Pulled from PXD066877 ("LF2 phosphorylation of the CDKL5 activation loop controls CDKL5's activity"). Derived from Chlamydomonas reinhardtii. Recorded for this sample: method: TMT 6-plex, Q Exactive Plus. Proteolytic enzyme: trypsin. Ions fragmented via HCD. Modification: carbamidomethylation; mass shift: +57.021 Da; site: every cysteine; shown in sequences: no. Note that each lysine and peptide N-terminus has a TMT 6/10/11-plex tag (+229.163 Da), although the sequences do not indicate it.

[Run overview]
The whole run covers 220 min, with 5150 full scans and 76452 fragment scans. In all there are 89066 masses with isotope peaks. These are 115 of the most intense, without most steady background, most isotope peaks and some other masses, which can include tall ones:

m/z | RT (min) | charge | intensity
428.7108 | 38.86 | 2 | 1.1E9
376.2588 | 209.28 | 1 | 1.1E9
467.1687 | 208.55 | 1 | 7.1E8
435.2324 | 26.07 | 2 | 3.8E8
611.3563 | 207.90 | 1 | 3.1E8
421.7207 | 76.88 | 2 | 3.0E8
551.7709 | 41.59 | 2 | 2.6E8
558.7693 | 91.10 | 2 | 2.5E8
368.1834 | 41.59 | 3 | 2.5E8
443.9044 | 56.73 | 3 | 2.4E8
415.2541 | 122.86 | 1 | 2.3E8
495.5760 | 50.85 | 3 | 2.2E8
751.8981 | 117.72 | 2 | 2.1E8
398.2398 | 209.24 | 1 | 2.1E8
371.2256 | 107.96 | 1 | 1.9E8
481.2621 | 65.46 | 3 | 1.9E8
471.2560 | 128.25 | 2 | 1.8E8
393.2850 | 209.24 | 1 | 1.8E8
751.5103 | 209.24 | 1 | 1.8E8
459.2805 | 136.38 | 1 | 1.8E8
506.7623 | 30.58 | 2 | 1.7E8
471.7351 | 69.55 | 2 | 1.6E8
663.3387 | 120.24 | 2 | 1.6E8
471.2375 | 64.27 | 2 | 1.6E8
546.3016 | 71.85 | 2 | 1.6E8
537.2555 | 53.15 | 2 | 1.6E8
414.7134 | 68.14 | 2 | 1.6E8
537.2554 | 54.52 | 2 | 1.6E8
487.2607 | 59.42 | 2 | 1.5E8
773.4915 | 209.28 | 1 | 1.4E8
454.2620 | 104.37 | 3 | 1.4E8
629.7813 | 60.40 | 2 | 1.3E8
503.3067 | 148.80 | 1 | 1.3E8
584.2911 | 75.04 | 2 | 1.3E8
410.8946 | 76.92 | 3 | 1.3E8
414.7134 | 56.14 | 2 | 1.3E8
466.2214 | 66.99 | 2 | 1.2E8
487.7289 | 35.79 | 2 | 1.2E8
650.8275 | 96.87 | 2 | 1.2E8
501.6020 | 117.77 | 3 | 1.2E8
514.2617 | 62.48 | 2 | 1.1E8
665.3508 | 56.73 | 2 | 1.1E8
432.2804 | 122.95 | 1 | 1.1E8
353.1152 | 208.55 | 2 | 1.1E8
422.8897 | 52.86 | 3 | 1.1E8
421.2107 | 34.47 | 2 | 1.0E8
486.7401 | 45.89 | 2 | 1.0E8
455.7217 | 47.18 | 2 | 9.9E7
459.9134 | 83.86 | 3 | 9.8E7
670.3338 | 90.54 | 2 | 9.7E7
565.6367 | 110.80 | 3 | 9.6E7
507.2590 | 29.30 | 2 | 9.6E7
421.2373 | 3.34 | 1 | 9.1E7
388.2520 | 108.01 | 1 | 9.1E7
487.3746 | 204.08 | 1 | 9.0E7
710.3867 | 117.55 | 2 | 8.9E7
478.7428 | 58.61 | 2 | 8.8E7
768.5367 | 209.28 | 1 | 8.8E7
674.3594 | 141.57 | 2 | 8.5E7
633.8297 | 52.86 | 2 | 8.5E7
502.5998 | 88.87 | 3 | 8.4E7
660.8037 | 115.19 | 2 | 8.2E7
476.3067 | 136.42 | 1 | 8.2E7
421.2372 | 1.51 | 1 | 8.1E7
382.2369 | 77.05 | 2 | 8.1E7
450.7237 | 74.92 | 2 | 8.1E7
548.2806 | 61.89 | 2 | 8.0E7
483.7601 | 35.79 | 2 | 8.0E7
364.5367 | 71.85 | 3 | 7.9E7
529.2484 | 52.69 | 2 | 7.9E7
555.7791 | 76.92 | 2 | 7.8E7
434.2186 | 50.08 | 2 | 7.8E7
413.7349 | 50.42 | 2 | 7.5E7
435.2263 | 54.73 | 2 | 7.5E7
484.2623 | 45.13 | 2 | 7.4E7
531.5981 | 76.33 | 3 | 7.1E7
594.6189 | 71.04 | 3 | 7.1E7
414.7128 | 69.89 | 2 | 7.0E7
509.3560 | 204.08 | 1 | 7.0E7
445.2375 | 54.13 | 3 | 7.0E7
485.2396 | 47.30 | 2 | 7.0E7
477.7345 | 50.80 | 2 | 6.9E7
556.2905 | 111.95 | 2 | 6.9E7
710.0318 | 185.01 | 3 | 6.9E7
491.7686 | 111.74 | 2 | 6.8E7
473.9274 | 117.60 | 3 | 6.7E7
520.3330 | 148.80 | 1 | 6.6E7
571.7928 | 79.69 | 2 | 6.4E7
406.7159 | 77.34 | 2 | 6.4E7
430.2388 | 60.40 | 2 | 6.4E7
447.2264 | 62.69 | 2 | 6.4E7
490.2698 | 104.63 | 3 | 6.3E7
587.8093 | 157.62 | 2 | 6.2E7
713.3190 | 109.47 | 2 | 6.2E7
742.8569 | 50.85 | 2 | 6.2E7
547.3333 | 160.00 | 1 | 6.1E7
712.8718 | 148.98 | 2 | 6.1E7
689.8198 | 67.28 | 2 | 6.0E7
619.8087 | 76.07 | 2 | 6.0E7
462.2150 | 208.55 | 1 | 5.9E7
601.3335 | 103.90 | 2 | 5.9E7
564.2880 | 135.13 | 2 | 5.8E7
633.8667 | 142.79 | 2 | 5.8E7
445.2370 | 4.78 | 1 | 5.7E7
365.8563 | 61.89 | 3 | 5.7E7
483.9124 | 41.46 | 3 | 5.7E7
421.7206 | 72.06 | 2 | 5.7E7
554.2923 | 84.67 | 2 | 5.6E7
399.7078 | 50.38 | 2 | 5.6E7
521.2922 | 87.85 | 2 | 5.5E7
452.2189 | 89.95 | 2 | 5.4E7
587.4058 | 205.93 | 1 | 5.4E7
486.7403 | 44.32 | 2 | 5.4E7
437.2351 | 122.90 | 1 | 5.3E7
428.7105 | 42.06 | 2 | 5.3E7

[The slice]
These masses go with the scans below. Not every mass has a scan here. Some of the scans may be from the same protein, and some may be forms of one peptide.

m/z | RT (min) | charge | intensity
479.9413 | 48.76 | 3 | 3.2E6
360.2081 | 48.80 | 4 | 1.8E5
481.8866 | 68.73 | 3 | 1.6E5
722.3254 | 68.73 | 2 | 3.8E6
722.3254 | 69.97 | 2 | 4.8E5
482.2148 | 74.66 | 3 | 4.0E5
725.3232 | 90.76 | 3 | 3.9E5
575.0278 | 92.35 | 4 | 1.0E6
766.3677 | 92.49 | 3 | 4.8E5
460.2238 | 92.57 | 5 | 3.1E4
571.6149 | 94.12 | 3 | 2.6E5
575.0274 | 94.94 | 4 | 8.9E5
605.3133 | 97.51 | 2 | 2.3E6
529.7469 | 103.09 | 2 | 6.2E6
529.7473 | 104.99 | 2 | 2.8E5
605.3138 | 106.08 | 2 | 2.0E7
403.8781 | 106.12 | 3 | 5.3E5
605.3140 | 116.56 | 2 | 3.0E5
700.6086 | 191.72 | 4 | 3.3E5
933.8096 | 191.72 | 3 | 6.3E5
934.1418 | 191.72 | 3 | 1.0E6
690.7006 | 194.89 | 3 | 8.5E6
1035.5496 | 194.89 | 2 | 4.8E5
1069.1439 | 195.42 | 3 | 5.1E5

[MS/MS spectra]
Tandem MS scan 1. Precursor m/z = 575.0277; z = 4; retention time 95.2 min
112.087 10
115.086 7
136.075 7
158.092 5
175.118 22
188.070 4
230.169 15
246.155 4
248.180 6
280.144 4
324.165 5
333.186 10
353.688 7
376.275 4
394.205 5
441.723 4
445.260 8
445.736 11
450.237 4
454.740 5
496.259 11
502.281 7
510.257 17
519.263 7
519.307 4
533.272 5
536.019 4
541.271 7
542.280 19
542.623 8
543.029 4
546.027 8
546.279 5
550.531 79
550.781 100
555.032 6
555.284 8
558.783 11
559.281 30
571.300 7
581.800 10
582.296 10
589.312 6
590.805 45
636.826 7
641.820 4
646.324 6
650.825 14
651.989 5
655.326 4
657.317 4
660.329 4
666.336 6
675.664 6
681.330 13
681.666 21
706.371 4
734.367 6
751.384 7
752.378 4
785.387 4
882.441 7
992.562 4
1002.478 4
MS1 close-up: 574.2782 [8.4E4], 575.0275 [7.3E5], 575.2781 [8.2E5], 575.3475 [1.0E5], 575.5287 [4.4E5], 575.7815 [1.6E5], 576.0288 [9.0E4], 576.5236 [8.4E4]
Possible sequences:
- SGAGS(+79.97)YREPPSPSRPESAR	50%
- SGAGSYREPPS(+79.97)PSRPESAR	45%
The peaks do not settle the modification site.
Annotation, assuming the first: {"y1": 175.118, "y2": 246.155, "y3": 333.186, "y5": 559.281, "y5++": 280.144, "y8++": 450.237, "y10++": 542.280, "y11++": 590.805, "y11+++": 394.205, "y12++": 655.326, "b3": 445.260, "b4": 502.281, "y1-NH3": 158.092, "y5-H2O": 541.271, "y7-NH3": 785.387, "y8-NH3": 882.441, "y8-NH3++": 441.723, "y10-H2O++": 533.272, "y11-H2O++": 581.800, "y11-NH3++": 582.296, "y12-H2O++": 646.324, "b5-H3PO4": 571.300, "b6-H3PO4": 734.367, "b7-H3PO4++": 445.736, "b8-H3PO4++": 510.257, "b9-H3PO4++": 558.783, "b11-H3PO4++": 650.825, "prec-H3PO4++++": 550.531, "Imm-R-NH3": 112.087, "Imm-Y": 136.075, "intact tag": 230.169, "prec-H3PO4++++ isotope": 550.781}

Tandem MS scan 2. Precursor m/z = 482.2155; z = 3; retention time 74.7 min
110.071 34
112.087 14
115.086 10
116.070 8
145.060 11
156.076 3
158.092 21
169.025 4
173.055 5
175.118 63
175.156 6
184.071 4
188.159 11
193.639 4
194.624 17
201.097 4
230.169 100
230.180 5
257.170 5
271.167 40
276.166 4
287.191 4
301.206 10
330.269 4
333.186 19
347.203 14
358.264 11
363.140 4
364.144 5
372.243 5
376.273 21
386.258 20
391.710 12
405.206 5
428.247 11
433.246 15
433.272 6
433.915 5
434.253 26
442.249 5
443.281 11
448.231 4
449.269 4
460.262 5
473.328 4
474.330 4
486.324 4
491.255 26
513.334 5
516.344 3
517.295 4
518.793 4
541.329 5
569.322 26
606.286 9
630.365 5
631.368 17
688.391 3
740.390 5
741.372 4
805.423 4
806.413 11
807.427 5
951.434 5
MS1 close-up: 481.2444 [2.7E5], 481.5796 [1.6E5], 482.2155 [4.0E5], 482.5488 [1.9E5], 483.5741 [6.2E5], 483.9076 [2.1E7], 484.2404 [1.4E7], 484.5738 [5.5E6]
Possible sequences:
- GVGS(+79.97)GN(+0.98)GDGSATR	90%
Annotation: {"y1": 175.118, "y2": 276.166, "y3": 347.203, "y5": 491.255, "y6": 606.286, "b1": 287.191, "b2": 386.258, "b3": 443.281, "y1-NH3": 158.092, "b5-H3PO4": 569.322, "b7-H3PO4": 741.372, "a2": 358.264, "Imm-R-NH3": 112.087, "intact tag": 230.169}

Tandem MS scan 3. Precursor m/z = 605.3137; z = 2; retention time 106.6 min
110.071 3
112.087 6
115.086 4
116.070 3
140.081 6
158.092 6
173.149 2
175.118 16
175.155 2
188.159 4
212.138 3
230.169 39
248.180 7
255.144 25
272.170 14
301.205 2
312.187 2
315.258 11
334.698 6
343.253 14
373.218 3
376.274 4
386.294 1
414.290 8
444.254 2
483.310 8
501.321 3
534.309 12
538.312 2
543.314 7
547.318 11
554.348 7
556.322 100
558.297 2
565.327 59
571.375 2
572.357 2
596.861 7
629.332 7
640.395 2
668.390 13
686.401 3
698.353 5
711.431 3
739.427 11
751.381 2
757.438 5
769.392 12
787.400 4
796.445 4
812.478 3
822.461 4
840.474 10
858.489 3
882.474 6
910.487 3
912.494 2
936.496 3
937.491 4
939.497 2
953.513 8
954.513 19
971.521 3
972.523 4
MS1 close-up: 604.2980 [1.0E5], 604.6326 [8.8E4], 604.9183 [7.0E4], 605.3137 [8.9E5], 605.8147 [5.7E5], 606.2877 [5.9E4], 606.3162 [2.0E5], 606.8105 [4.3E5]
Possible sequences:
- LAS(+79.97)ANATPR	99%
Annotation: {"y1": 175.118, "y2": 272.170, "y3": 373.218, "y4": 444.254, "y5": 558.297, "y6": 629.332, "b1": 343.253, "b2": 414.290, "y1-NH3": 158.092, "y2-NH3": 255.144, "y7-H3PO4": 698.353, "y8-H3PO4": 769.392, "b3-H3PO4": 483.310, "b4-H3PO4": 554.348, "b5-H3PO4": 668.390, "b6-H3PO4": 739.427, "b7-H3PO4": 840.474, "a1": 315.258, "a2": 386.294, "prec-H3PO4++": 556.322, "Imm-R-NH3": 112.087, "intact tag": 230.169}

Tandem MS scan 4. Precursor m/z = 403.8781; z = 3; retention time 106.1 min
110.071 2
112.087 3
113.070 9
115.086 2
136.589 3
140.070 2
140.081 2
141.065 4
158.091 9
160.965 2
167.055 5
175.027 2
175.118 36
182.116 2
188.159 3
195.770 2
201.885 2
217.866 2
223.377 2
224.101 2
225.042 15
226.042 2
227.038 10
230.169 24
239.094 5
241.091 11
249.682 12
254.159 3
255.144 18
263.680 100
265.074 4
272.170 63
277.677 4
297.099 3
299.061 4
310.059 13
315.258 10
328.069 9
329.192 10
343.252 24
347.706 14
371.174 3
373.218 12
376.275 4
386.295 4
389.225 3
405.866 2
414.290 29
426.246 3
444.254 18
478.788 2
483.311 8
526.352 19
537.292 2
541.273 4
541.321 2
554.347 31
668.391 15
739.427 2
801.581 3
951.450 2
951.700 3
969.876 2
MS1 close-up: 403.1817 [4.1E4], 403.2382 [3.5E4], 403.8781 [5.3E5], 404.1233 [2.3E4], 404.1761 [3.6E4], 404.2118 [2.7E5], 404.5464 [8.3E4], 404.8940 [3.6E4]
Same neutral mass as scan 3, in a different charge state. The peaks in common include scan 3's b1, b2, y1, y2, y3 and y4.
Possible sequences:
- LAS(+79.97)ANATPR	99%
Annotation: {"y1": 175.118, "y2": 272.170, "y2++": 136.589, "y3": 373.218, "y4": 444.254, "b1": 343.252, "b2": 414.290, "y1-NH3": 158.091, "y2-H2O": 254.159, "y2-NH3": 255.144, "y4-H2O": 426.246, "y5-NH3": 541.273, "b3-H3PO4": 483.311, "b4-H3PO4": 554.347, "b5-H3PO4": 668.391, "b6-H3PO4": 739.427, "a1": 315.258, "a2": 386.295, "Imm-R-NH3": 112.087, "intact tag": 230.169}

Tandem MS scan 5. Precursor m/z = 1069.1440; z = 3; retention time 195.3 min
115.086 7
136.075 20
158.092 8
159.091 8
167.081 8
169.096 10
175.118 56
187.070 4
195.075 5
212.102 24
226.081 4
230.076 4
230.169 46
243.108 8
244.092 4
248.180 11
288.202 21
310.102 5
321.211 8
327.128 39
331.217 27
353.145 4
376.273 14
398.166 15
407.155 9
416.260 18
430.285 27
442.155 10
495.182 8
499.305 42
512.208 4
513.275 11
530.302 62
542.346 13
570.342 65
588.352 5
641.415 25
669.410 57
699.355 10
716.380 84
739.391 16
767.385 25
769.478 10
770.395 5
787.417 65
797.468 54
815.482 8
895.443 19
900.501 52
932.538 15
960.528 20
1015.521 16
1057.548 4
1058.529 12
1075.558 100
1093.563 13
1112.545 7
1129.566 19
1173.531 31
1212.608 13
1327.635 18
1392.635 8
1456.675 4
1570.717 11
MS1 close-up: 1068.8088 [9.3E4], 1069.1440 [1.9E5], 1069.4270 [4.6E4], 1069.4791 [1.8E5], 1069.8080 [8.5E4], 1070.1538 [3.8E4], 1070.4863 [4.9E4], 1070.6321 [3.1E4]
Possible sequences:
- TVS(+79.97)AVQYDPNDANEDM(+15.99)NDLAWNQLR picked at isotope +1	99%
Annotation: {"y1": 175.118, "y2": 288.202, "y3": 416.260, "y4": 530.302, "y5": 716.380, "y6": 787.417, "y7": 900.501, "y8": 1015.521, "y9": 1129.566, "b1": 331.217, "b2": 430.285, "b5": 767.385, "b6": 895.443, "b8": 1173.531, "y1-NH3": 158.092, "y4-NH3": 513.275, "y5-NH3": 699.355, "y6-NH3": 770.395, "y9-NH3": 1112.545, "y10-CH4SO": 1212.608, "y11-CH4SO": 1327.635, "y12-CH4SO": 1456.675, "y13-CH4SO": 1570.717, "b3-H3PO4": 499.305, "b4-H3PO4": 570.342, "b5-H3PO4": 669.410, "b6-H3PO4": 797.468, "b7-H3PO4": 960.528, "b8-H3PO4": 1075.558, "a5": 739.391, "internal DA": 187.070, "internal PN": 212.102, "internal NE-H2O": 226.081, "internal ND": 230.076, "internal NQ": 243.108, "internal NE": 244.092, "internal DPN": 327.128, "internal PNDA": 398.166, "internal QYD": 407.155, "internal DPND": 442.155, "internal PNDAN": 512.208, "Imm-Y": 136.075, "Imm-W": 159.091, "intact tag": 230.169}

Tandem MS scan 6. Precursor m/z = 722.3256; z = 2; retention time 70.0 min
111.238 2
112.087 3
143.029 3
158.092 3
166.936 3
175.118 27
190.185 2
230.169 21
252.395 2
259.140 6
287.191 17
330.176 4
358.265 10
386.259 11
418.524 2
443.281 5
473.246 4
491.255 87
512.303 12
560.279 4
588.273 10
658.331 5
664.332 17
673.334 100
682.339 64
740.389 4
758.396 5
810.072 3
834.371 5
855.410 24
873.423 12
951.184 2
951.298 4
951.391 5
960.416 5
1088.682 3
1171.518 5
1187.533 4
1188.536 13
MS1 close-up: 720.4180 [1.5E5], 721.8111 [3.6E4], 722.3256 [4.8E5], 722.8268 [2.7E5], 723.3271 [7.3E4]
Relative to scan 2, the neutral mass is about 0.99 Da lighter. Recurring here: scan 2's b1, b2, b3, y1 and y5.
Possible sequences:
- GVGS(+79.97)GNGDGSATR	95%
Annotation: {"y1": 175.118, "y5": 491.255, "y9": 834.371, "b1": 287.191, "b2": 386.259, "b3": 443.281, "y1-NH3": 158.092, "y2-NH3": 259.140, "y3-NH3": 330.176, "y5-H2O": 473.246, "y6-H2O": 588.273, "y11-H3PO4": 960.416, "b4-H3PO4": 512.303, "b7-H3PO4": 740.389, "b8-H3PO4": 855.410, "a2": 358.265, "prec-H3PO4++": 673.334, "Imm-R-NH3": 112.087, "intact tag": 230.169}

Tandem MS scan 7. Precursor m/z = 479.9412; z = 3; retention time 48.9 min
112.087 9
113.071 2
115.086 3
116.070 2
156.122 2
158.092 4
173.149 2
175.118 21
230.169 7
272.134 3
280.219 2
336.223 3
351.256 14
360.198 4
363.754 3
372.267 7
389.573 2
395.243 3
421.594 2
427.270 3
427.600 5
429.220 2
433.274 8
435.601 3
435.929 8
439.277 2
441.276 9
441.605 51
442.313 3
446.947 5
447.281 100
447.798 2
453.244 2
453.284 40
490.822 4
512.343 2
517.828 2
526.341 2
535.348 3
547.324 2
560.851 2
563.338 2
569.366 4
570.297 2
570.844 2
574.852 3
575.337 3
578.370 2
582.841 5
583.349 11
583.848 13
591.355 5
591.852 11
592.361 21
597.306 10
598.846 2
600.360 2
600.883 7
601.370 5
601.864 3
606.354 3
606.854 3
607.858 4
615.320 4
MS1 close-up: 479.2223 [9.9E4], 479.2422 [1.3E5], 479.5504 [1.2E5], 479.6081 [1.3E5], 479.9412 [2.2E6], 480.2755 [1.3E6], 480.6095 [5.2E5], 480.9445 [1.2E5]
Possible sequences:
- KRPAS(+79.97)ANR	99%
Annotation: {"y1": 175.118, "y3": 360.198, "b2++": 372.267, "b6++": 575.337, "y1-NH3": 158.092, "y2-NH3": 272.134, "y4-H3PO4": 429.220, "y6-H3PO4": 597.306, "b2-NH3++": 363.754, "b4-NH3++": 447.798, "b5-H3PO4++": 490.822, "b6-H3PO4++": 526.341, "prec-H3PO4+++": 447.281, "Imm-R-NH3": 112.087, "intact tag": 230.169}

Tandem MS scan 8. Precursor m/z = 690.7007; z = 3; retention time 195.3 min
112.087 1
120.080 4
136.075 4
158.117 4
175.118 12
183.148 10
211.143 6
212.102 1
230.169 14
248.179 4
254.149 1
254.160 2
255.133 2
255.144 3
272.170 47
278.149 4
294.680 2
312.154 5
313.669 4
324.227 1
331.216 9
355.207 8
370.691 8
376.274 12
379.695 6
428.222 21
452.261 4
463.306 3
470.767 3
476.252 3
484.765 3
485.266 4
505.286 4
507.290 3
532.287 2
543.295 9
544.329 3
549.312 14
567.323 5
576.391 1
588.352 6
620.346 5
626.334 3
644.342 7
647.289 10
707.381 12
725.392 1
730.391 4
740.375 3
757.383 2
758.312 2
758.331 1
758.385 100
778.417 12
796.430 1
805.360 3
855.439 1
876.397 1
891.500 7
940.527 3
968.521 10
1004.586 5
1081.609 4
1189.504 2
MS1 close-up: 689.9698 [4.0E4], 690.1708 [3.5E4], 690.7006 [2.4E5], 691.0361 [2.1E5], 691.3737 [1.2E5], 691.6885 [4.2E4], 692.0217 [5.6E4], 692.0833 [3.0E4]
Possible sequences:
- TPDTNPLLLASAPPT(+79.97)PR	99%
Annotation: {"y1": 175.118, "y2": 272.170, "y5": 647.289, "y7": 805.360, "y8": 876.397, "b1": 331.216, "b3": 543.295, "b4": 644.342, "b5": 758.385, "b6": 855.439, "b7": 968.521, "b8": 1081.609, "y2-H2O": 254.160, "y2-NH3": 255.144, "y3-H3PO4": 355.207, "y4-H3PO4": 452.261, "y5-H3PO4": 549.312, "y6-H3PO4": 620.346, "y7-H3PO4": 707.381, "y8-H3PO4": 778.417, "y9-H3PO4": 891.500, "y10-H3PO4": 1004.586, "b4-H2O": 626.334, "b5-H2O": 740.375, "a5": 730.391, "a7": 940.527, "internal PL-CO": 183.148, "internal PL": 211.143, "internal NP": 212.102, "internal PLL": 324.227, "Imm-R-NH3": 112.087, "intact tag": 230.169}

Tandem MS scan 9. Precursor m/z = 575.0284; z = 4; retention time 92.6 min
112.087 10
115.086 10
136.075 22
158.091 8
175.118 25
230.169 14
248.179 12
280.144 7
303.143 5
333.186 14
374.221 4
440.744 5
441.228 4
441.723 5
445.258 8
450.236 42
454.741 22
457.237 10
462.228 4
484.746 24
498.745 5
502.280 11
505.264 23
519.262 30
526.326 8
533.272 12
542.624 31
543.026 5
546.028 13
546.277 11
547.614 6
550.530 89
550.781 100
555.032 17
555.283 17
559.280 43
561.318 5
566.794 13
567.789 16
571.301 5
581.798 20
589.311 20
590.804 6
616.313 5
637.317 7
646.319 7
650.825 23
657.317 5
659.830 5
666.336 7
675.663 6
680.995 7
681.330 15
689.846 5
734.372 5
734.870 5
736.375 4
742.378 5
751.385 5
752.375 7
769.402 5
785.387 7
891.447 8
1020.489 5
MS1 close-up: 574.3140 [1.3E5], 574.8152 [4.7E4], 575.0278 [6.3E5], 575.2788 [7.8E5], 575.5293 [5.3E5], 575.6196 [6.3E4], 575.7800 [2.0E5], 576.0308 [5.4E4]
Possible sequences:
- SGAGSYREPPS(+79.97)PSRPESAR	98%
Annotation: {"y1": 175.118, "y3": 333.186, "y4": 462.228, "y5": 559.280, "y5++": 280.144, "y8++": 450.236, "b2": 374.221, "b3": 445.258, "b4": 502.280, "b5": 589.311, "b6": 752.375, "b7++": 454.741, "b8++": 519.262, "b9++": 567.789, "b10++": 616.313, "y1-NH3": 158.091, "y7-NH3": 785.387, "y8-H2O++": 441.228, "y8-NH3++": 441.723, "y9-H3PO4++": 484.746, "y10-H3PO4++": 533.272, "y11-H3PO4++": 581.798, "y12-H3PO4++": 646.319, "b5-H2O": 571.301, "b7-NH3": 891.447, "b8-NH3": 1020.489, "b11-H3PO4++": 650.825, "a5": 561.318, "prec-H3PO4++++": 550.530, "Imm-R-NH3": 112.087, "Imm-Y": 136.075, "intact tag": 230.169, "prec-H3PO4++++ isotope": 550.781}

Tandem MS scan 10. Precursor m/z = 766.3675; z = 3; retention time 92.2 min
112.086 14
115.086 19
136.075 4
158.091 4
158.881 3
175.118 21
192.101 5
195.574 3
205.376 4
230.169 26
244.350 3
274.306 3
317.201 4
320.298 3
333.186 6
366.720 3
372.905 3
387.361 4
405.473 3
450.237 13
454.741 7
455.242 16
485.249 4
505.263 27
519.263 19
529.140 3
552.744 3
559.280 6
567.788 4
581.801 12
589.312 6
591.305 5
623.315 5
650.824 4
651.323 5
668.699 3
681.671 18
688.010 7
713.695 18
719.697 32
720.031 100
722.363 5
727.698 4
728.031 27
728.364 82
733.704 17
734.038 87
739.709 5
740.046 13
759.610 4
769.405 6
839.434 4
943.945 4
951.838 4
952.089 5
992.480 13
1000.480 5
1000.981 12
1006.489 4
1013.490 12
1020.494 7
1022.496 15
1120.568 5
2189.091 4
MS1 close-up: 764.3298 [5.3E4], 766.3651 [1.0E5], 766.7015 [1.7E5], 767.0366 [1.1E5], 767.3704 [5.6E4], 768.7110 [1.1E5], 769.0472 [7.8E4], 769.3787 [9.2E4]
The same neutral mass as scan 9, at another charge and at about the same time. The peaks in common include scan 9's b5, b7++, b8++, b9++, y1, y3, y5 and y8++.
Possible sequences:
- SGAGSYREPPS(+79.97)PSRPESAR	99%
Annotation: {"y1": 175.118, "y3": 333.186, "y5": 559.280, "y8++": 450.237, "b1": 317.201, "b5": 589.312, "b7++": 454.741, "b8++": 519.263, "b9++": 567.788, "y1-NH3": 158.091, "y11-H3PO4++": 581.801, "b8-NH3": 1020.494, "b11-H3PO4++": 650.824, "prec-H3PO4+++": 733.704, "Imm-R-NH3": 112.086, "Imm-Y": 136.075, "intact tag": 230.169, "b11-H3PO4++ isotope": 651.323}

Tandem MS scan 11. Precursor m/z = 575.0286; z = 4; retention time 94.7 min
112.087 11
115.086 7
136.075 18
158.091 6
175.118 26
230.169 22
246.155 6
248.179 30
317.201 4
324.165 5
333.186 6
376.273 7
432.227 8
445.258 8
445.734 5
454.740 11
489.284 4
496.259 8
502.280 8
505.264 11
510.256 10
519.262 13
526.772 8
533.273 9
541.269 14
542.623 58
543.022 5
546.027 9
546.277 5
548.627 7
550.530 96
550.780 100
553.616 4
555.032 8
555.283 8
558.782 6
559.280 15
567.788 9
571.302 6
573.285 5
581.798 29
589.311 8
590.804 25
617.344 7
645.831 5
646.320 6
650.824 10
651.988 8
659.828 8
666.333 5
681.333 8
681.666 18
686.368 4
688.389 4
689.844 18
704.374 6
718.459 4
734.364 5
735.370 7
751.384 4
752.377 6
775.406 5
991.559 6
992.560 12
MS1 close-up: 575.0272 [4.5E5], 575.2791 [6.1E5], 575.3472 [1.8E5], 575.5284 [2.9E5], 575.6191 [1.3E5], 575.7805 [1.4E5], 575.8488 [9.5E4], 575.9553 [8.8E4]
Same precursor as scan 9, but 2 min later. A modification may sit on another residue here, which would move the fragments between the two sites. Shared peaks include that scan's b5, b6, b7++, b8++, b9++, y1, y3 and y5.
Possible sequences:
- SGAGSYREPPSPS(+79.97)RPESAR	50%
- SGAGSYREPPS(+79.97)PSRPESAR	45%
The peaks do not settle the modification site.
Annotation, assuming the first: {"y1": 175.118, "y2": 246.155, "y3": 333.186, "y5": 559.280, "b1": 317.201, "b3": 445.258, "b4": 502.280, "b5": 589.311, "b6": 752.377, "b7++": 454.740, "b8++": 519.262, "b9++": 567.788, "b11++": 659.828, "y1-NH3": 158.091, "y5-H2O": 541.269, "y10-H3PO4++": 533.273, "y11-H3PO4++": 581.798, "y12-H3PO4++": 646.320, "b5-H2O": 571.302, "b6-H2O": 734.364, "b7-H2O++": 445.734, "b8-H2O++": 510.256, "b9-H2O++": 558.782, "b11-H2O++": 650.824, "prec-H3PO4++++": 550.530, "Imm-R-NH3": 112.087, "Imm-Y": 136.075, "intact tag": 230.169, "prec-H3PO4++++ isotope": 550.780}

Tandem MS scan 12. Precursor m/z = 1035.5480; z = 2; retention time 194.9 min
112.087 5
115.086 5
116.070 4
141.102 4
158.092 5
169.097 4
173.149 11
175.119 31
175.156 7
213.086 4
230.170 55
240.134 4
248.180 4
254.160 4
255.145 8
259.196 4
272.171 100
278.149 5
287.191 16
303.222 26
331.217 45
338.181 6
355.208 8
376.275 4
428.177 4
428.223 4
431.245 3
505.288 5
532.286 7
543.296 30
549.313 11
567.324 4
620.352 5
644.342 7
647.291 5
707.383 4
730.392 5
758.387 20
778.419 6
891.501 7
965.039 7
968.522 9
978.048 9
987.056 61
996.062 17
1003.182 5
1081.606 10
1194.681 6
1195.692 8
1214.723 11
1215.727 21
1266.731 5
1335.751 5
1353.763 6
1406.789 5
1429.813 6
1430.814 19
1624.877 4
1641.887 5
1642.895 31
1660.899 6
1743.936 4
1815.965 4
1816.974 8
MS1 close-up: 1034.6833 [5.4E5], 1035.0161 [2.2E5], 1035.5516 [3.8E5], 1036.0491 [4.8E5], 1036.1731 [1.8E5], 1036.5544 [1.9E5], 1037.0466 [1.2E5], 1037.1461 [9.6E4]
The same neutral mass as scan 8, in a different charge state and at about the same time. The peaks in common include scan 8's b3, b4, b5, b7, b8, y1, y2 and y5.
Possible sequences:
- TPDTNPLLLASAPPT(+79.97)PR	99%
Annotation: {"y1": 175.119, "y2": 272.171, "y5": 647.291, "b1": 331.217, "b3": 543.296, "b4": 644.342, "b5": 758.387, "b7": 968.522, "b8": 1081.606, "b9": 1194.681, "y1-NH3": 158.092, "y2-H2O": 254.160, "y2-NH3": 255.145, "y3-H3PO4": 355.208, "y5-H3PO4": 549.313, "y6-H3PO4": 620.352, "y7-H3PO4": 707.383, "y8-H3PO4": 778.419, "y9-H3PO4": 891.501, "y12-H3PO4": 1214.723, "y14-H3PO4": 1429.813, "y16-H3PO4": 1641.887, "a1": 303.222, "a5": 730.392, "internal AP-CO": 141.102, "internal AP": 169.097, "internal PD": 213.086, "internal PDTN": 428.177, "Imm-R-NH3": 112.087, "intact tag": 230.170, "b9 isotope": 1195.692}

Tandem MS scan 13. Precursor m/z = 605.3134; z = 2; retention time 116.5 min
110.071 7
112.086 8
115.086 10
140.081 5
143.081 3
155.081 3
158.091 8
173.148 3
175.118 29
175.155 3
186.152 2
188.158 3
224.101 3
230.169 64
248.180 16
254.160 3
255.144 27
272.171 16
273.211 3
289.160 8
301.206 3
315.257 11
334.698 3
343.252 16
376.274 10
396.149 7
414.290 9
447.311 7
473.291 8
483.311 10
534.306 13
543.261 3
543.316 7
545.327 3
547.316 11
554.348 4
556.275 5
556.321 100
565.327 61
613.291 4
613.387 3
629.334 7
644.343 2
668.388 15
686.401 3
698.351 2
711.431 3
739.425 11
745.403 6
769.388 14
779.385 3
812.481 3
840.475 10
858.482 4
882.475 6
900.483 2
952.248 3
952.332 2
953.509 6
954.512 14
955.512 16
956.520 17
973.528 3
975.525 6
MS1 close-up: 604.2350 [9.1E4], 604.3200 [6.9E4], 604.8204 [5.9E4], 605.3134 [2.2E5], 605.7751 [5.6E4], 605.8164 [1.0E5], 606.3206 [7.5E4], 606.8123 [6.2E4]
The same neutral mass as scan 4, at another charge, but 10 min later. Shared peaks include that scan's b1, b2, y1 and y2.
Possible sequences:
- LAS(+79.97)ANATPR	99%
Annotation: {"y1": 175.118, "y2": 272.171, "y6": 629.334, "b1": 343.252, "b2": 414.290, "y1-NH3": 158.091, "y2-H2O": 254.160, "y2-NH3": 255.144, "y7-H3PO4": 698.351, "y8-H3PO4": 769.388, "b3-H3PO4": 483.311, "b4-H3PO4": 554.348, "b5-H3PO4": 668.388, "b6-H3PO4": 739.425, "b7-H3PO4": 840.475, "a1": 315.257, "prec-H3PO4++": 556.321, "Imm-R-NH3": 112.086, "intact tag": 230.169}

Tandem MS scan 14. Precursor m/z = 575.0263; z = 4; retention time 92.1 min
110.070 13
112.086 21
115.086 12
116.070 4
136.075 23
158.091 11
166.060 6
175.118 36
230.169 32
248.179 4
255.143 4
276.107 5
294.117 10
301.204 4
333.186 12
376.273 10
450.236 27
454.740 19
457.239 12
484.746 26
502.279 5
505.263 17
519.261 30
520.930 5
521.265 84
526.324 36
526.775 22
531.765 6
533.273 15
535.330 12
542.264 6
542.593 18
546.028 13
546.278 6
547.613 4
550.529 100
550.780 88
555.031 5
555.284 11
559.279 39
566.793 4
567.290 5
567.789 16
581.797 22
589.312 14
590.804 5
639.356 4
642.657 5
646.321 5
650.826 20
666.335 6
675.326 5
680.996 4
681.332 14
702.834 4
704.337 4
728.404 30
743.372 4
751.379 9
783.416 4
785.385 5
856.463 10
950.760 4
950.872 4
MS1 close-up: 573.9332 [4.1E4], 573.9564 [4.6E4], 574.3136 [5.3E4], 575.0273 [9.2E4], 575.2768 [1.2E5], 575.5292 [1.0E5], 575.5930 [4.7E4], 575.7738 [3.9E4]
Same neutral mass as scan 10, at another charge and at about the same time. Recurring here: scan 10's b5, b7++, b8++, b9++, y1, y3, y5 and y8++.
Possible sequences:
- SGAGSYREPPS(+79.97)PSRPESAR	98%
Annotation: {"y1": 175.118, "y3": 333.186, "y5": 559.279, "y8++": 450.236, "b4": 502.279, "b5": 589.312, "b7++": 454.740, "b8++": 519.261, "b9++": 567.789, "y1-NH3": 158.091, "y7-NH3": 785.385, "y9-H3PO4++": 484.746, "y10-H3PO4++": 533.273, "y11-H3PO4++": 581.797, "y12-H3PO4++": 646.321, "b11-H3PO4++": 650.826, "prec-H3PO4++++": 550.529, "Imm-R-NH3": 112.086, "Imm-Y": 136.075, "intact tag": 230.169, "prec-H3PO4++++ isotope": 550.780}

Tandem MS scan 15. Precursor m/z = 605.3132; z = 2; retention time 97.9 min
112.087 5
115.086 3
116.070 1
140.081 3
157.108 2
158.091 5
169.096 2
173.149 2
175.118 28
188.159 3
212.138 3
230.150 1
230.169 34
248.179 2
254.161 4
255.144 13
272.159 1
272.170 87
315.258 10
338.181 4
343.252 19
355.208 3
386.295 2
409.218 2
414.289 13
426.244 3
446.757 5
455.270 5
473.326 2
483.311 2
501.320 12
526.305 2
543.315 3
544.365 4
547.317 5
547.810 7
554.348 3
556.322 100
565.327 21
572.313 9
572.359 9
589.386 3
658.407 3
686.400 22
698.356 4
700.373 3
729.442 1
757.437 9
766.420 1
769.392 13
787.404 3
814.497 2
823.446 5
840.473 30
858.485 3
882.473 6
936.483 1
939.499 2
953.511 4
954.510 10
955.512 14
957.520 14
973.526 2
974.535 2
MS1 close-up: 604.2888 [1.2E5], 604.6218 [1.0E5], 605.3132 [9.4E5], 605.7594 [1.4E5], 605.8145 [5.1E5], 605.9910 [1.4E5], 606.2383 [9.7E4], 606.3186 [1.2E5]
Same precursor as scan 13, but 19 min earlier. A modification may sit on another residue here, which would move the fragments between the two sites. The peaks in common include scan 13's b1, b2, y1 and y2.
Possible sequences:
- LASANAT(+79.97)PR	99%
Annotation: {"y1": 175.118, "y2": 272.170, "b1": 343.252, "b2": 414.289, "b3": 501.320, "b4": 572.359, "b5": 686.400, "b6": 757.437, "y1-H2O": 157.108, "y1-NH3": 158.091, "y2-H2O": 254.161, "y2-NH3": 255.144, "y3-H3PO4": 355.208, "y4-H3PO4": 426.244, "y7-H3PO4": 698.356, "y8-H3PO4": 769.392, "b3-H2O": 483.311, "b4-H2O": 554.348, "b7-H3PO4": 840.473, "a1": 315.258, "a2": 386.295, "a3": 473.326, "a4": 544.365, "a5": 658.407, "a6": 729.442, "prec-H3PO4++": 556.322, "Imm-R-NH3": 112.087, "intact tag": 230.169}

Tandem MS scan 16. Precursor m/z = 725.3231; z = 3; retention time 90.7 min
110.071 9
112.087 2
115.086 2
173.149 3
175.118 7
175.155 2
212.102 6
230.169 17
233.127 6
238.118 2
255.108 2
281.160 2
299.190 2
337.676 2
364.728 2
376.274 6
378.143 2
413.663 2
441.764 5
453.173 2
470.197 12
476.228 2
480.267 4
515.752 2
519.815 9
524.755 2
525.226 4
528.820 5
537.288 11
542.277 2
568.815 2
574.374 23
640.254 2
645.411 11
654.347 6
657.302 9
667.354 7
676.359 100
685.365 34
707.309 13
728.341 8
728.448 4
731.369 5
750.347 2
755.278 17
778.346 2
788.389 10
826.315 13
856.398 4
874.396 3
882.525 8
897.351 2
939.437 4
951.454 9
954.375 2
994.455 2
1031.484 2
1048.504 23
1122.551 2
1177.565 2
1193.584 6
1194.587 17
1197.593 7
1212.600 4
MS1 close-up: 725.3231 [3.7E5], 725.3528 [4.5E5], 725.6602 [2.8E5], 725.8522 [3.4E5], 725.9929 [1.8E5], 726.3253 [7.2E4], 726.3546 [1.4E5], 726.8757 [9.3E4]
Possible sequences:
- S(+79.97)GADDAAGTAPYGGHGPAHR	99%
Annotation: {"y1": 175.118, "y4": 480.267, "y5": 537.288, "y6++": 337.676, "y7": 731.369, "y8": 788.389, "y9": 951.454, "y9++": 476.228, "y10": 1048.504, "y10++": 524.755, "b3": 525.226, "b4": 640.254, "b5": 755.278, "b6": 826.315, "b7": 897.351, "b8": 954.375, "y10-NH3": 1031.484, "b4-H3PO4": 542.277, "b5-H3PO4": 657.302, "b6-H3PO4": 728.341, "b8-H3PO4": 856.398, "Imm-H": 110.071, "Imm-R-NH3": 112.087, "intact tag": 230.169}

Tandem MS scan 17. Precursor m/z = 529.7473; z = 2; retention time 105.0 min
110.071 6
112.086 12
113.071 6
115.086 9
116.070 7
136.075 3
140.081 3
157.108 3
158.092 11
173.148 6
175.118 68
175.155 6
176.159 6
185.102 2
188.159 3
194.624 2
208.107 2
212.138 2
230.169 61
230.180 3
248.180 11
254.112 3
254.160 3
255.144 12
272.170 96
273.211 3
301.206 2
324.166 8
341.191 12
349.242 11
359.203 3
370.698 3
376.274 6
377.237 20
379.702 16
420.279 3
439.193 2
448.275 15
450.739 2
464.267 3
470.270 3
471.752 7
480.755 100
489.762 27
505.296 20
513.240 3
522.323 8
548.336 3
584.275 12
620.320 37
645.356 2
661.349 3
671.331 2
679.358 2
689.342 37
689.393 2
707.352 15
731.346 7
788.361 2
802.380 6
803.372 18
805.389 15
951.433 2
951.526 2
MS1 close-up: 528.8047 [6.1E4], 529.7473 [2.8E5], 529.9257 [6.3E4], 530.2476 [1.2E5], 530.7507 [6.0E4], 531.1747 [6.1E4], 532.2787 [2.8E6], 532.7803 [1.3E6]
Possible sequences:
- FAGDS(+79.97)PR	90%
Annotation: {"y1": 175.118, "y2": 272.170, "b1": 377.237, "b2": 448.275, "b3": 505.296, "b4": 620.320, "y1-H2O": 157.108, "y1-NH3": 158.092, "y2-H2O": 254.160, "y2-NH3": 255.144, "y3-H3PO4": 341.191, "y5-H3PO4": 513.240, "y6-H3PO4": 584.275, "b5-H3PO4": 689.342, "a1": 349.242, "a2": 420.279, "prec-H3PO4++": 480.755, "Imm-R-NH3": 112.086, "intact tag": 230.169}

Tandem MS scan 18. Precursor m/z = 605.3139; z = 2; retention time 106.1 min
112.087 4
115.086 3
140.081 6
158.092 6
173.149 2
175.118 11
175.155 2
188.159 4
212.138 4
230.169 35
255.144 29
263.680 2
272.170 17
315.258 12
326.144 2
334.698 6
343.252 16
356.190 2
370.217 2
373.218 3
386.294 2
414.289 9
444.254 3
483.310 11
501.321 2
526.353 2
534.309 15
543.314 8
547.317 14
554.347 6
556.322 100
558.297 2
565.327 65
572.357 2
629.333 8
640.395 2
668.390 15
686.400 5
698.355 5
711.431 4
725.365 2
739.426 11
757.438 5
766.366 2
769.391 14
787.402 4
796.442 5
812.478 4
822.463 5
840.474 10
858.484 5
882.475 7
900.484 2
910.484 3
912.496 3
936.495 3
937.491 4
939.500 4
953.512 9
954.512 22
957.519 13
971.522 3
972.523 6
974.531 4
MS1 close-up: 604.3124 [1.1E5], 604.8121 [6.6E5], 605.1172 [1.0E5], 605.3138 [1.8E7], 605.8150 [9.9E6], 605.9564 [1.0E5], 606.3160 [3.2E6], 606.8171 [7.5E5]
The same precursor as scan 3. The peaks in common include that scan's b1, b2, y1, y2, y3, y4, y5 and y6.
Possible sequences:
- LAS(+79.97)ANATPR	99%
Annotation: {"y1": 175.118, "y2": 272.170, "y3": 373.218, "y4": 444.254, "y5": 558.297, "y6": 629.333, "b1": 343.252, "b2": 414.289, "b5": 766.366, "y1-NH3": 158.092, "y2-NH3": 255.144, "y3-NH3": 356.190, "y7-H3PO4": 698.355, "y8-H3PO4": 769.391, "b3-H3PO4": 483.310, "b4-H3PO4": 554.347, "b5-H3PO4": 668.390, "b6-H3PO4": 739.426, "b7-H3PO4": 840.474, "a1": 315.258, "a2": 386.294, "prec-H3PO4++": 556.322, "Imm-R-NH3": 112.087, "intact tag": 230.169}

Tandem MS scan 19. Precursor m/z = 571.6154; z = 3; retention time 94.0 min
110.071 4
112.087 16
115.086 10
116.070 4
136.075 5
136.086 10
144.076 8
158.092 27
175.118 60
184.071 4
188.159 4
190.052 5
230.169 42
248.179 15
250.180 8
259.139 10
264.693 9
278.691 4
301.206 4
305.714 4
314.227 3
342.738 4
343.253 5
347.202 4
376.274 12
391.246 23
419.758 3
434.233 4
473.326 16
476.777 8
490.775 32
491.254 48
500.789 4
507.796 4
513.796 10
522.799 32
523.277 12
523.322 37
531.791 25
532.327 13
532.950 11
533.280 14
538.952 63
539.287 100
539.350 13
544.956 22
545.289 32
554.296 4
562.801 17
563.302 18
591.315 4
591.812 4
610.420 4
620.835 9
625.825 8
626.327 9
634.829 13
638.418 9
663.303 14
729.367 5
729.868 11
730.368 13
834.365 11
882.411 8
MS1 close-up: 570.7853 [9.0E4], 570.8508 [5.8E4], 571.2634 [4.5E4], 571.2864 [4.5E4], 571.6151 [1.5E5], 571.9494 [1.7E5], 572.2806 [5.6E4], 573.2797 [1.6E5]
Compared with scan 6, this peptide measures about 269.19 Da heavier. Recurring here: scan 6's y1, y5 and y9.
Possible sequences:
- LRGVGS(+79.97)GNGDGSATR	99%
Annotation: {"y1": 175.118, "y3": 347.202, "y4": 434.233, "y5": 491.254, "y7": 663.303, "y9": 834.365, "b1": 343.253, "b2++": 250.180, "b3++": 278.691, "y1-NH3": 158.092, "y2-NH3": 259.139, "b3-NH3": 539.350, "b4-NH3": 638.418, "b6-H3PO4++": 391.246, "b7-H3PO4++": 419.758, "b8-H3PO4++": 476.777, "b10-H3PO4++": 562.801, "b11-H3PO4++": 591.315, "b12-H3PO4++": 634.829, "prec-H3PO4+++": 538.952, "Imm-R-NH3": 112.087, "intact tag": 230.169, "prec-H3PO4+++ isotope": 539.287, "b10-H3PO4++ isotope": 563.302, "b11-H3PO4++ isotope": 591.812}

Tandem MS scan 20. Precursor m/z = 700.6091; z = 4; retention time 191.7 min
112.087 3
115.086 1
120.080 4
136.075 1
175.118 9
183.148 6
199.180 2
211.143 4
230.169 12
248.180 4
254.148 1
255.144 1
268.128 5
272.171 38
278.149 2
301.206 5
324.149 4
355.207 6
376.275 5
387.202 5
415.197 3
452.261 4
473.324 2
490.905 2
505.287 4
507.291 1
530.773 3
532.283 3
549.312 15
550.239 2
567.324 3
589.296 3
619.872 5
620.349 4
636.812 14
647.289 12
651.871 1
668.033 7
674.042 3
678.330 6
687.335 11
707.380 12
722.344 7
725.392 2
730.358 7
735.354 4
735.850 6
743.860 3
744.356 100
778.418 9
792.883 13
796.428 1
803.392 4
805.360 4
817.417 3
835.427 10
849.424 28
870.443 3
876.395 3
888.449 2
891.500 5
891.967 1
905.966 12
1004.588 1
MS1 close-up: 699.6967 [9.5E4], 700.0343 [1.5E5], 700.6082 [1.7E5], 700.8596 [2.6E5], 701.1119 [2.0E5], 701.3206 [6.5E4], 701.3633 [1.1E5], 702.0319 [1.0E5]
Relative to scan 12, this peptide measures about 729.33 Da heavier. The peaks in common include scan 12's y1, y2 and y5.
Possible sequences:
- ACAGVDRTPDTNPLLLASAPPT(+79.97)PR	99%
Annotation: {"y1": 175.118, "y2": 272.171, "y4": 550.239, "y5": 647.289, "y5++": 324.149, "y7": 805.360, "y8": 876.395, "y16++": 870.443, "b1": 301.206, "b4": 589.296, "b6": 803.392, "b8++": 530.773, "b10++": 636.812, "b11++": 687.335, "b12++": 744.356, "b13++": 792.883, "b14++": 849.424, "b15++": 905.966, "y2-NH3": 255.144, "y3-H3PO4": 355.207, "y4-H3PO4": 452.261, "y5-H3PO4": 549.312, "y6-H3PO4": 620.349, "y7-H3PO4": 707.380, "y8-H3PO4": 778.418, "y9-H3PO4": 891.500, "y10-H3PO4": 1004.588, "b11-H2O++": 678.330, "b12-H2O++": 735.354, "b12-NH3++": 735.850, "internal PL-CO": 183.148, "internal PL": 211.143, "Imm-R-NH3": 112.087, "intact tag": 230.169}

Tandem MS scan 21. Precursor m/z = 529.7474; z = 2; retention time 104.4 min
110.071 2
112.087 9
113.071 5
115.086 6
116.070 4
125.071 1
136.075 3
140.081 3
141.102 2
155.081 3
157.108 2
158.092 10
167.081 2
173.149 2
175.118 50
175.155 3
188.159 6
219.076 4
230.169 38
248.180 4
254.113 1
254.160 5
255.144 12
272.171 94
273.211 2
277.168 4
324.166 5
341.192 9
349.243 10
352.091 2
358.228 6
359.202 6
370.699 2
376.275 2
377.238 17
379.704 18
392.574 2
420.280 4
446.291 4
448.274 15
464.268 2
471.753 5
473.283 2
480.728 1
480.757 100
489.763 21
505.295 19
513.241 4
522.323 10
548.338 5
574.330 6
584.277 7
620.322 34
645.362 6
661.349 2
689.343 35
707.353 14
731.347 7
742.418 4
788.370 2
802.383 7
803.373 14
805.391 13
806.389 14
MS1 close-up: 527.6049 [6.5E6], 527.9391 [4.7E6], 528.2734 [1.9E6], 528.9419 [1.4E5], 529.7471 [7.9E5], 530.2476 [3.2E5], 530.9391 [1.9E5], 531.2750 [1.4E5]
Same precursor as scan 17. The peaks in common include that scan's b1, b2, b3, b4, y1 and y2.
Possible sequences:
- FAGDS(+79.97)PR	90%
Annotation: {"y1": 175.118, "y2": 272.171, "b1": 377.238, "b2": 448.274, "b3": 505.295, "b4": 620.322, "y1-H2O": 157.108, "y1-NH3": 158.092, "y2-H2O": 254.160, "y2-NH3": 255.144, "y3-H3PO4": 341.192, "y5-H3PO4": 513.241, "y6-H3PO4": 584.277, "b5-H3PO4": 689.343, "a1": 349.243, "a2": 420.280, "prec-H3PO4++": 480.757, "Imm-R-NH3": 112.087, "intact tag": 230.169}

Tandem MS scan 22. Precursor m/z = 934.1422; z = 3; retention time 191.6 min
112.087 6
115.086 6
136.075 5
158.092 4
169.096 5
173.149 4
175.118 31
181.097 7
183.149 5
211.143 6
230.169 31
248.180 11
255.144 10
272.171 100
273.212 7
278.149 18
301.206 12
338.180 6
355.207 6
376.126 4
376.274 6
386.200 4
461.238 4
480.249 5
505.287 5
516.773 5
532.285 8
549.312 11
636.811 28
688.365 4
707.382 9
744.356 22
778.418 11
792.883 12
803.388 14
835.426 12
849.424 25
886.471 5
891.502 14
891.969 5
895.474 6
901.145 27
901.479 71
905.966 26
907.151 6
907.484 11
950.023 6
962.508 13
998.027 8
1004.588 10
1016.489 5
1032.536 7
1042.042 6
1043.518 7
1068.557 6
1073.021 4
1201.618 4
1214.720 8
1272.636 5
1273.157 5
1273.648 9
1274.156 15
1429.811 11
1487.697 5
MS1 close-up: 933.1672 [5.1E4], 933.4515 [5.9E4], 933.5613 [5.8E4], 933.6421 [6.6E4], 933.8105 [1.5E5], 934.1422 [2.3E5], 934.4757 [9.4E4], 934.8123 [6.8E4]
Possible sequences:
- ACAGVDRTPDTNPLLLASAPPT(+79.97)PR picked at isotope +1	98%
Annotation: {"y1": 175.118, "y2": 272.171, "b1": 301.206, "b2": 461.238, "b5": 688.365, "b6": 803.388, "b7++": 480.249, "b10++": 636.811, "b12": 1487.697, "b12++": 744.356, "b13++": 792.883, "b14++": 849.424, "b15++": 905.966, "b16++": 962.508, "b17++": 998.027, "y1-NH3": 158.092, "y2-NH3": 255.144, "y3-H3PO4": 355.207, "y5-H3PO4": 549.312, "y7-H3PO4": 707.382, "y8-H3PO4": 778.418, "y9-H3PO4": 891.502, "y10-H3PO4": 1004.588, "y12-H3PO4": 1214.720, "y14-H3PO4": 1429.811, "y18-H3PO4++": 950.023, "b8-NH3": 1043.518, "b18-H2O++": 1032.536, "b19-NH3++": 1068.557, "a1": 273.212, "prec-H3PO4+++": 901.145, "internal AP": 169.096, "internal PL-CO": 183.149, "internal PL": 211.143, "internal PPT(+79.97)": 376.126, "Imm-R-NH3": 112.087, "intact tag": 230.169, "prec-H3PO4+++ isotope": 901.479}

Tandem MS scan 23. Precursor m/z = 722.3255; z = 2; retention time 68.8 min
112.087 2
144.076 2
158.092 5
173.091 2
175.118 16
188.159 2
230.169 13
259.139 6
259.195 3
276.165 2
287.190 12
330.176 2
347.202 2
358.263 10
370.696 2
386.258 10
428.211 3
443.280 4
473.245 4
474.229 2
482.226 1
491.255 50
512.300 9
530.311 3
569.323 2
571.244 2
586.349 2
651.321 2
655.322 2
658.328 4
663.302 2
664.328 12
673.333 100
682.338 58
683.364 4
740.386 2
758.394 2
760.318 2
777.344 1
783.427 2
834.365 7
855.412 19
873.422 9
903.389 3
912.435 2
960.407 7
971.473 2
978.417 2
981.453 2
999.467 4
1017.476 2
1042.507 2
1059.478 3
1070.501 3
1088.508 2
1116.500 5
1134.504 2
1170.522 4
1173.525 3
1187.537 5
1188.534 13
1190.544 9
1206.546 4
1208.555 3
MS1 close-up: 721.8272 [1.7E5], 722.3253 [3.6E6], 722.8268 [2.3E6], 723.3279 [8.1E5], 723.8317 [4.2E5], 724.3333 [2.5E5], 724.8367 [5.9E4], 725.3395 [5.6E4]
Same precursor as scan 6. The peaks in common include that scan's b1, b2, b3, y1, y5 and y9.
Possible sequences:
- GVGS(+79.97)GNGDGSATR	99%
Annotation: {"y1": 175.118, "y2": 276.165, "y3": 347.202, "y5": 491.255, "y7": 663.302, "y8": 777.344, "y9": 834.365, "b1": 287.190, "b2": 386.258, "b3": 443.280, "y1-NH3": 158.092, "y2-NH3": 259.139, "y3-NH3": 330.176, "y5-H2O": 473.245, "y5-NH3": 474.229, "y8-NH3": 760.318, "y10-H3PO4": 903.389, "y11-H3PO4": 960.407, "y12-H3PO4": 1059.478, "b4-H3PO4": 512.300, "b5-H3PO4": 569.323, "b6-H3PO4": 683.364, "b7-H3PO4": 740.386, "b8-H3PO4": 855.412, "b9-H3PO4": 912.435, "b10-H3PO4": 999.467, "b11-H3PO4": 1070.501, "a1": 259.195, "a2": 358.263, "prec-H3PO4++": 673.333, "internal AT": 173.091, "Imm-R-NH3": 112.087, "intact tag": 230.169}

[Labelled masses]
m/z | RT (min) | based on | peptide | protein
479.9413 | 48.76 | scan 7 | KRPAS(+79.97)ANR | EF-hand domain-containing protein (A0A2K3CSY2)
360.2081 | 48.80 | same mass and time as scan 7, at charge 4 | KRPAS(+79.97)ANR | EF-hand domain-containing protein (A0A2K3CSY2)
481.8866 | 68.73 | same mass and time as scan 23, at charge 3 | GVGS(+79.97)GNGDGSATR | EF-hand domain-containing protein (A0A2K3CSY2)
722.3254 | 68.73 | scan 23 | GVGS(+79.97)GNGDGSATR | EF-hand domain-containing protein (A0A2K3CSY2)
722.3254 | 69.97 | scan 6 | GVGS(+79.97)GNGDGSATR | EF-hand domain-containing protein (A0A2K3CSY2)
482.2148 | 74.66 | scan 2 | GVGS(+79.97)GN(+0.98)GDGSATR | EF-hand domain-containing protein (A0A2K3CSY2)
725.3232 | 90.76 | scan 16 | S(+79.97)GADDAAGTAPYGGHGPAHR | EF-hand domain-containing protein (A0A2K3CSY2)
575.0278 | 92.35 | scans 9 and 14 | SGAGSYREPPS(+79.97)PSRPESAR | EF-hand domain-containing protein (A0A2K3CSY2)
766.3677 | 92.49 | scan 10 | SGAGSYREPPS(+79.97)PSRPESAR | EF-hand domain-containing protein (A0A2K3CSY2)
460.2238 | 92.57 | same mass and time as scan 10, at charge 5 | SGAGSYREPPS(+79.97)PSRPESAR | EF-hand domain-containing protein (A0A2K3CSY2)
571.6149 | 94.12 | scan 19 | LRGVGS(+79.97)GNGDGSATR | EF-hand domain-containing protein (A0A2K3CSY2)
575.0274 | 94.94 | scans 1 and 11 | SGAGS(+79.97)YREPPSPSRPESAR (site uncertain) | EF-hand domain-containing protein (A0A2K3CSY2)
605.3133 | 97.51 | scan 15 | LASANAT(+79.97)PR | EF-hand domain-containing protein (A0A2K3CSY2)
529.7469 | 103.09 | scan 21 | FAGDS(+79.97)PR | EF-hand domain-containing protein (A0A2K3CSY2)
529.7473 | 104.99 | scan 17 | FAGDS(+79.97)PR | EF-hand domain-containing protein (A0A2K3CSY2)
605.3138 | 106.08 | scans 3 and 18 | LAS(+79.97)ANATPR | EF-hand domain-containing protein (A0A2K3CSY2)
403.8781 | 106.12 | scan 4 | LAS(+79.97)ANATPR | EF-hand domain-containing protein (A0A2K3CSY2)
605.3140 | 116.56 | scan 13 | LAS(+79.97)ANATPR | EF-hand domain-containing protein (A0A2K3CSY2)
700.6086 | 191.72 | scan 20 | ACAGVDRTPDTNPLLLASAPPT(+79.97)PR | EF-hand domain-containing protein (A0A2K3CSY2)
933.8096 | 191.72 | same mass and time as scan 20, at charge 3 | ACAGVDRTPDTNPLLLASAPPT(+79.97)PR | EF-hand domain-containing protein (A0A2K3CSY2)
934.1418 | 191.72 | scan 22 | ACAGVDRTPDTNPLLLASAPPT(+79.97)PR picked at isotope +1 | EF-hand domain-containing protein (A0A2K3CSY2)
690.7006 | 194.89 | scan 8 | TPDTNPLLLASAPPT(+79.97)PR | EF-hand domain-containing protein (A0A2K3CSY2)
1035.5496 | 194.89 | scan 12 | TPDTNPLLLASAPPT(+79.97)PR | EF-hand domain-containing protein (A0A2K3CSY2)
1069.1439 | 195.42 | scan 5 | TVS(+79.97)AVQYDPNDANEDM(+15.99)NDLAWNQLR picked at isotope +1 | EF-hand domain-containing protein (A0A2K3CSY2)

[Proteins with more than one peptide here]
- Scans 1, 2, 3, 4, 5, 6, 7, 8, 9, 10, 11, 12, 13, 14, 15, 16, 17, 18, 19, 20, 21, 22 and 23: 10 peptides of EF-hand domain-containing protein (CHLRE_16g652400v5, A0A2K3CSY2). These scans cover residues 1379-1393, 1580-1588, 1639-1663, 1697-1727, 1735-1754, 2424-2431 and 2470-2488 of its 2863 residues.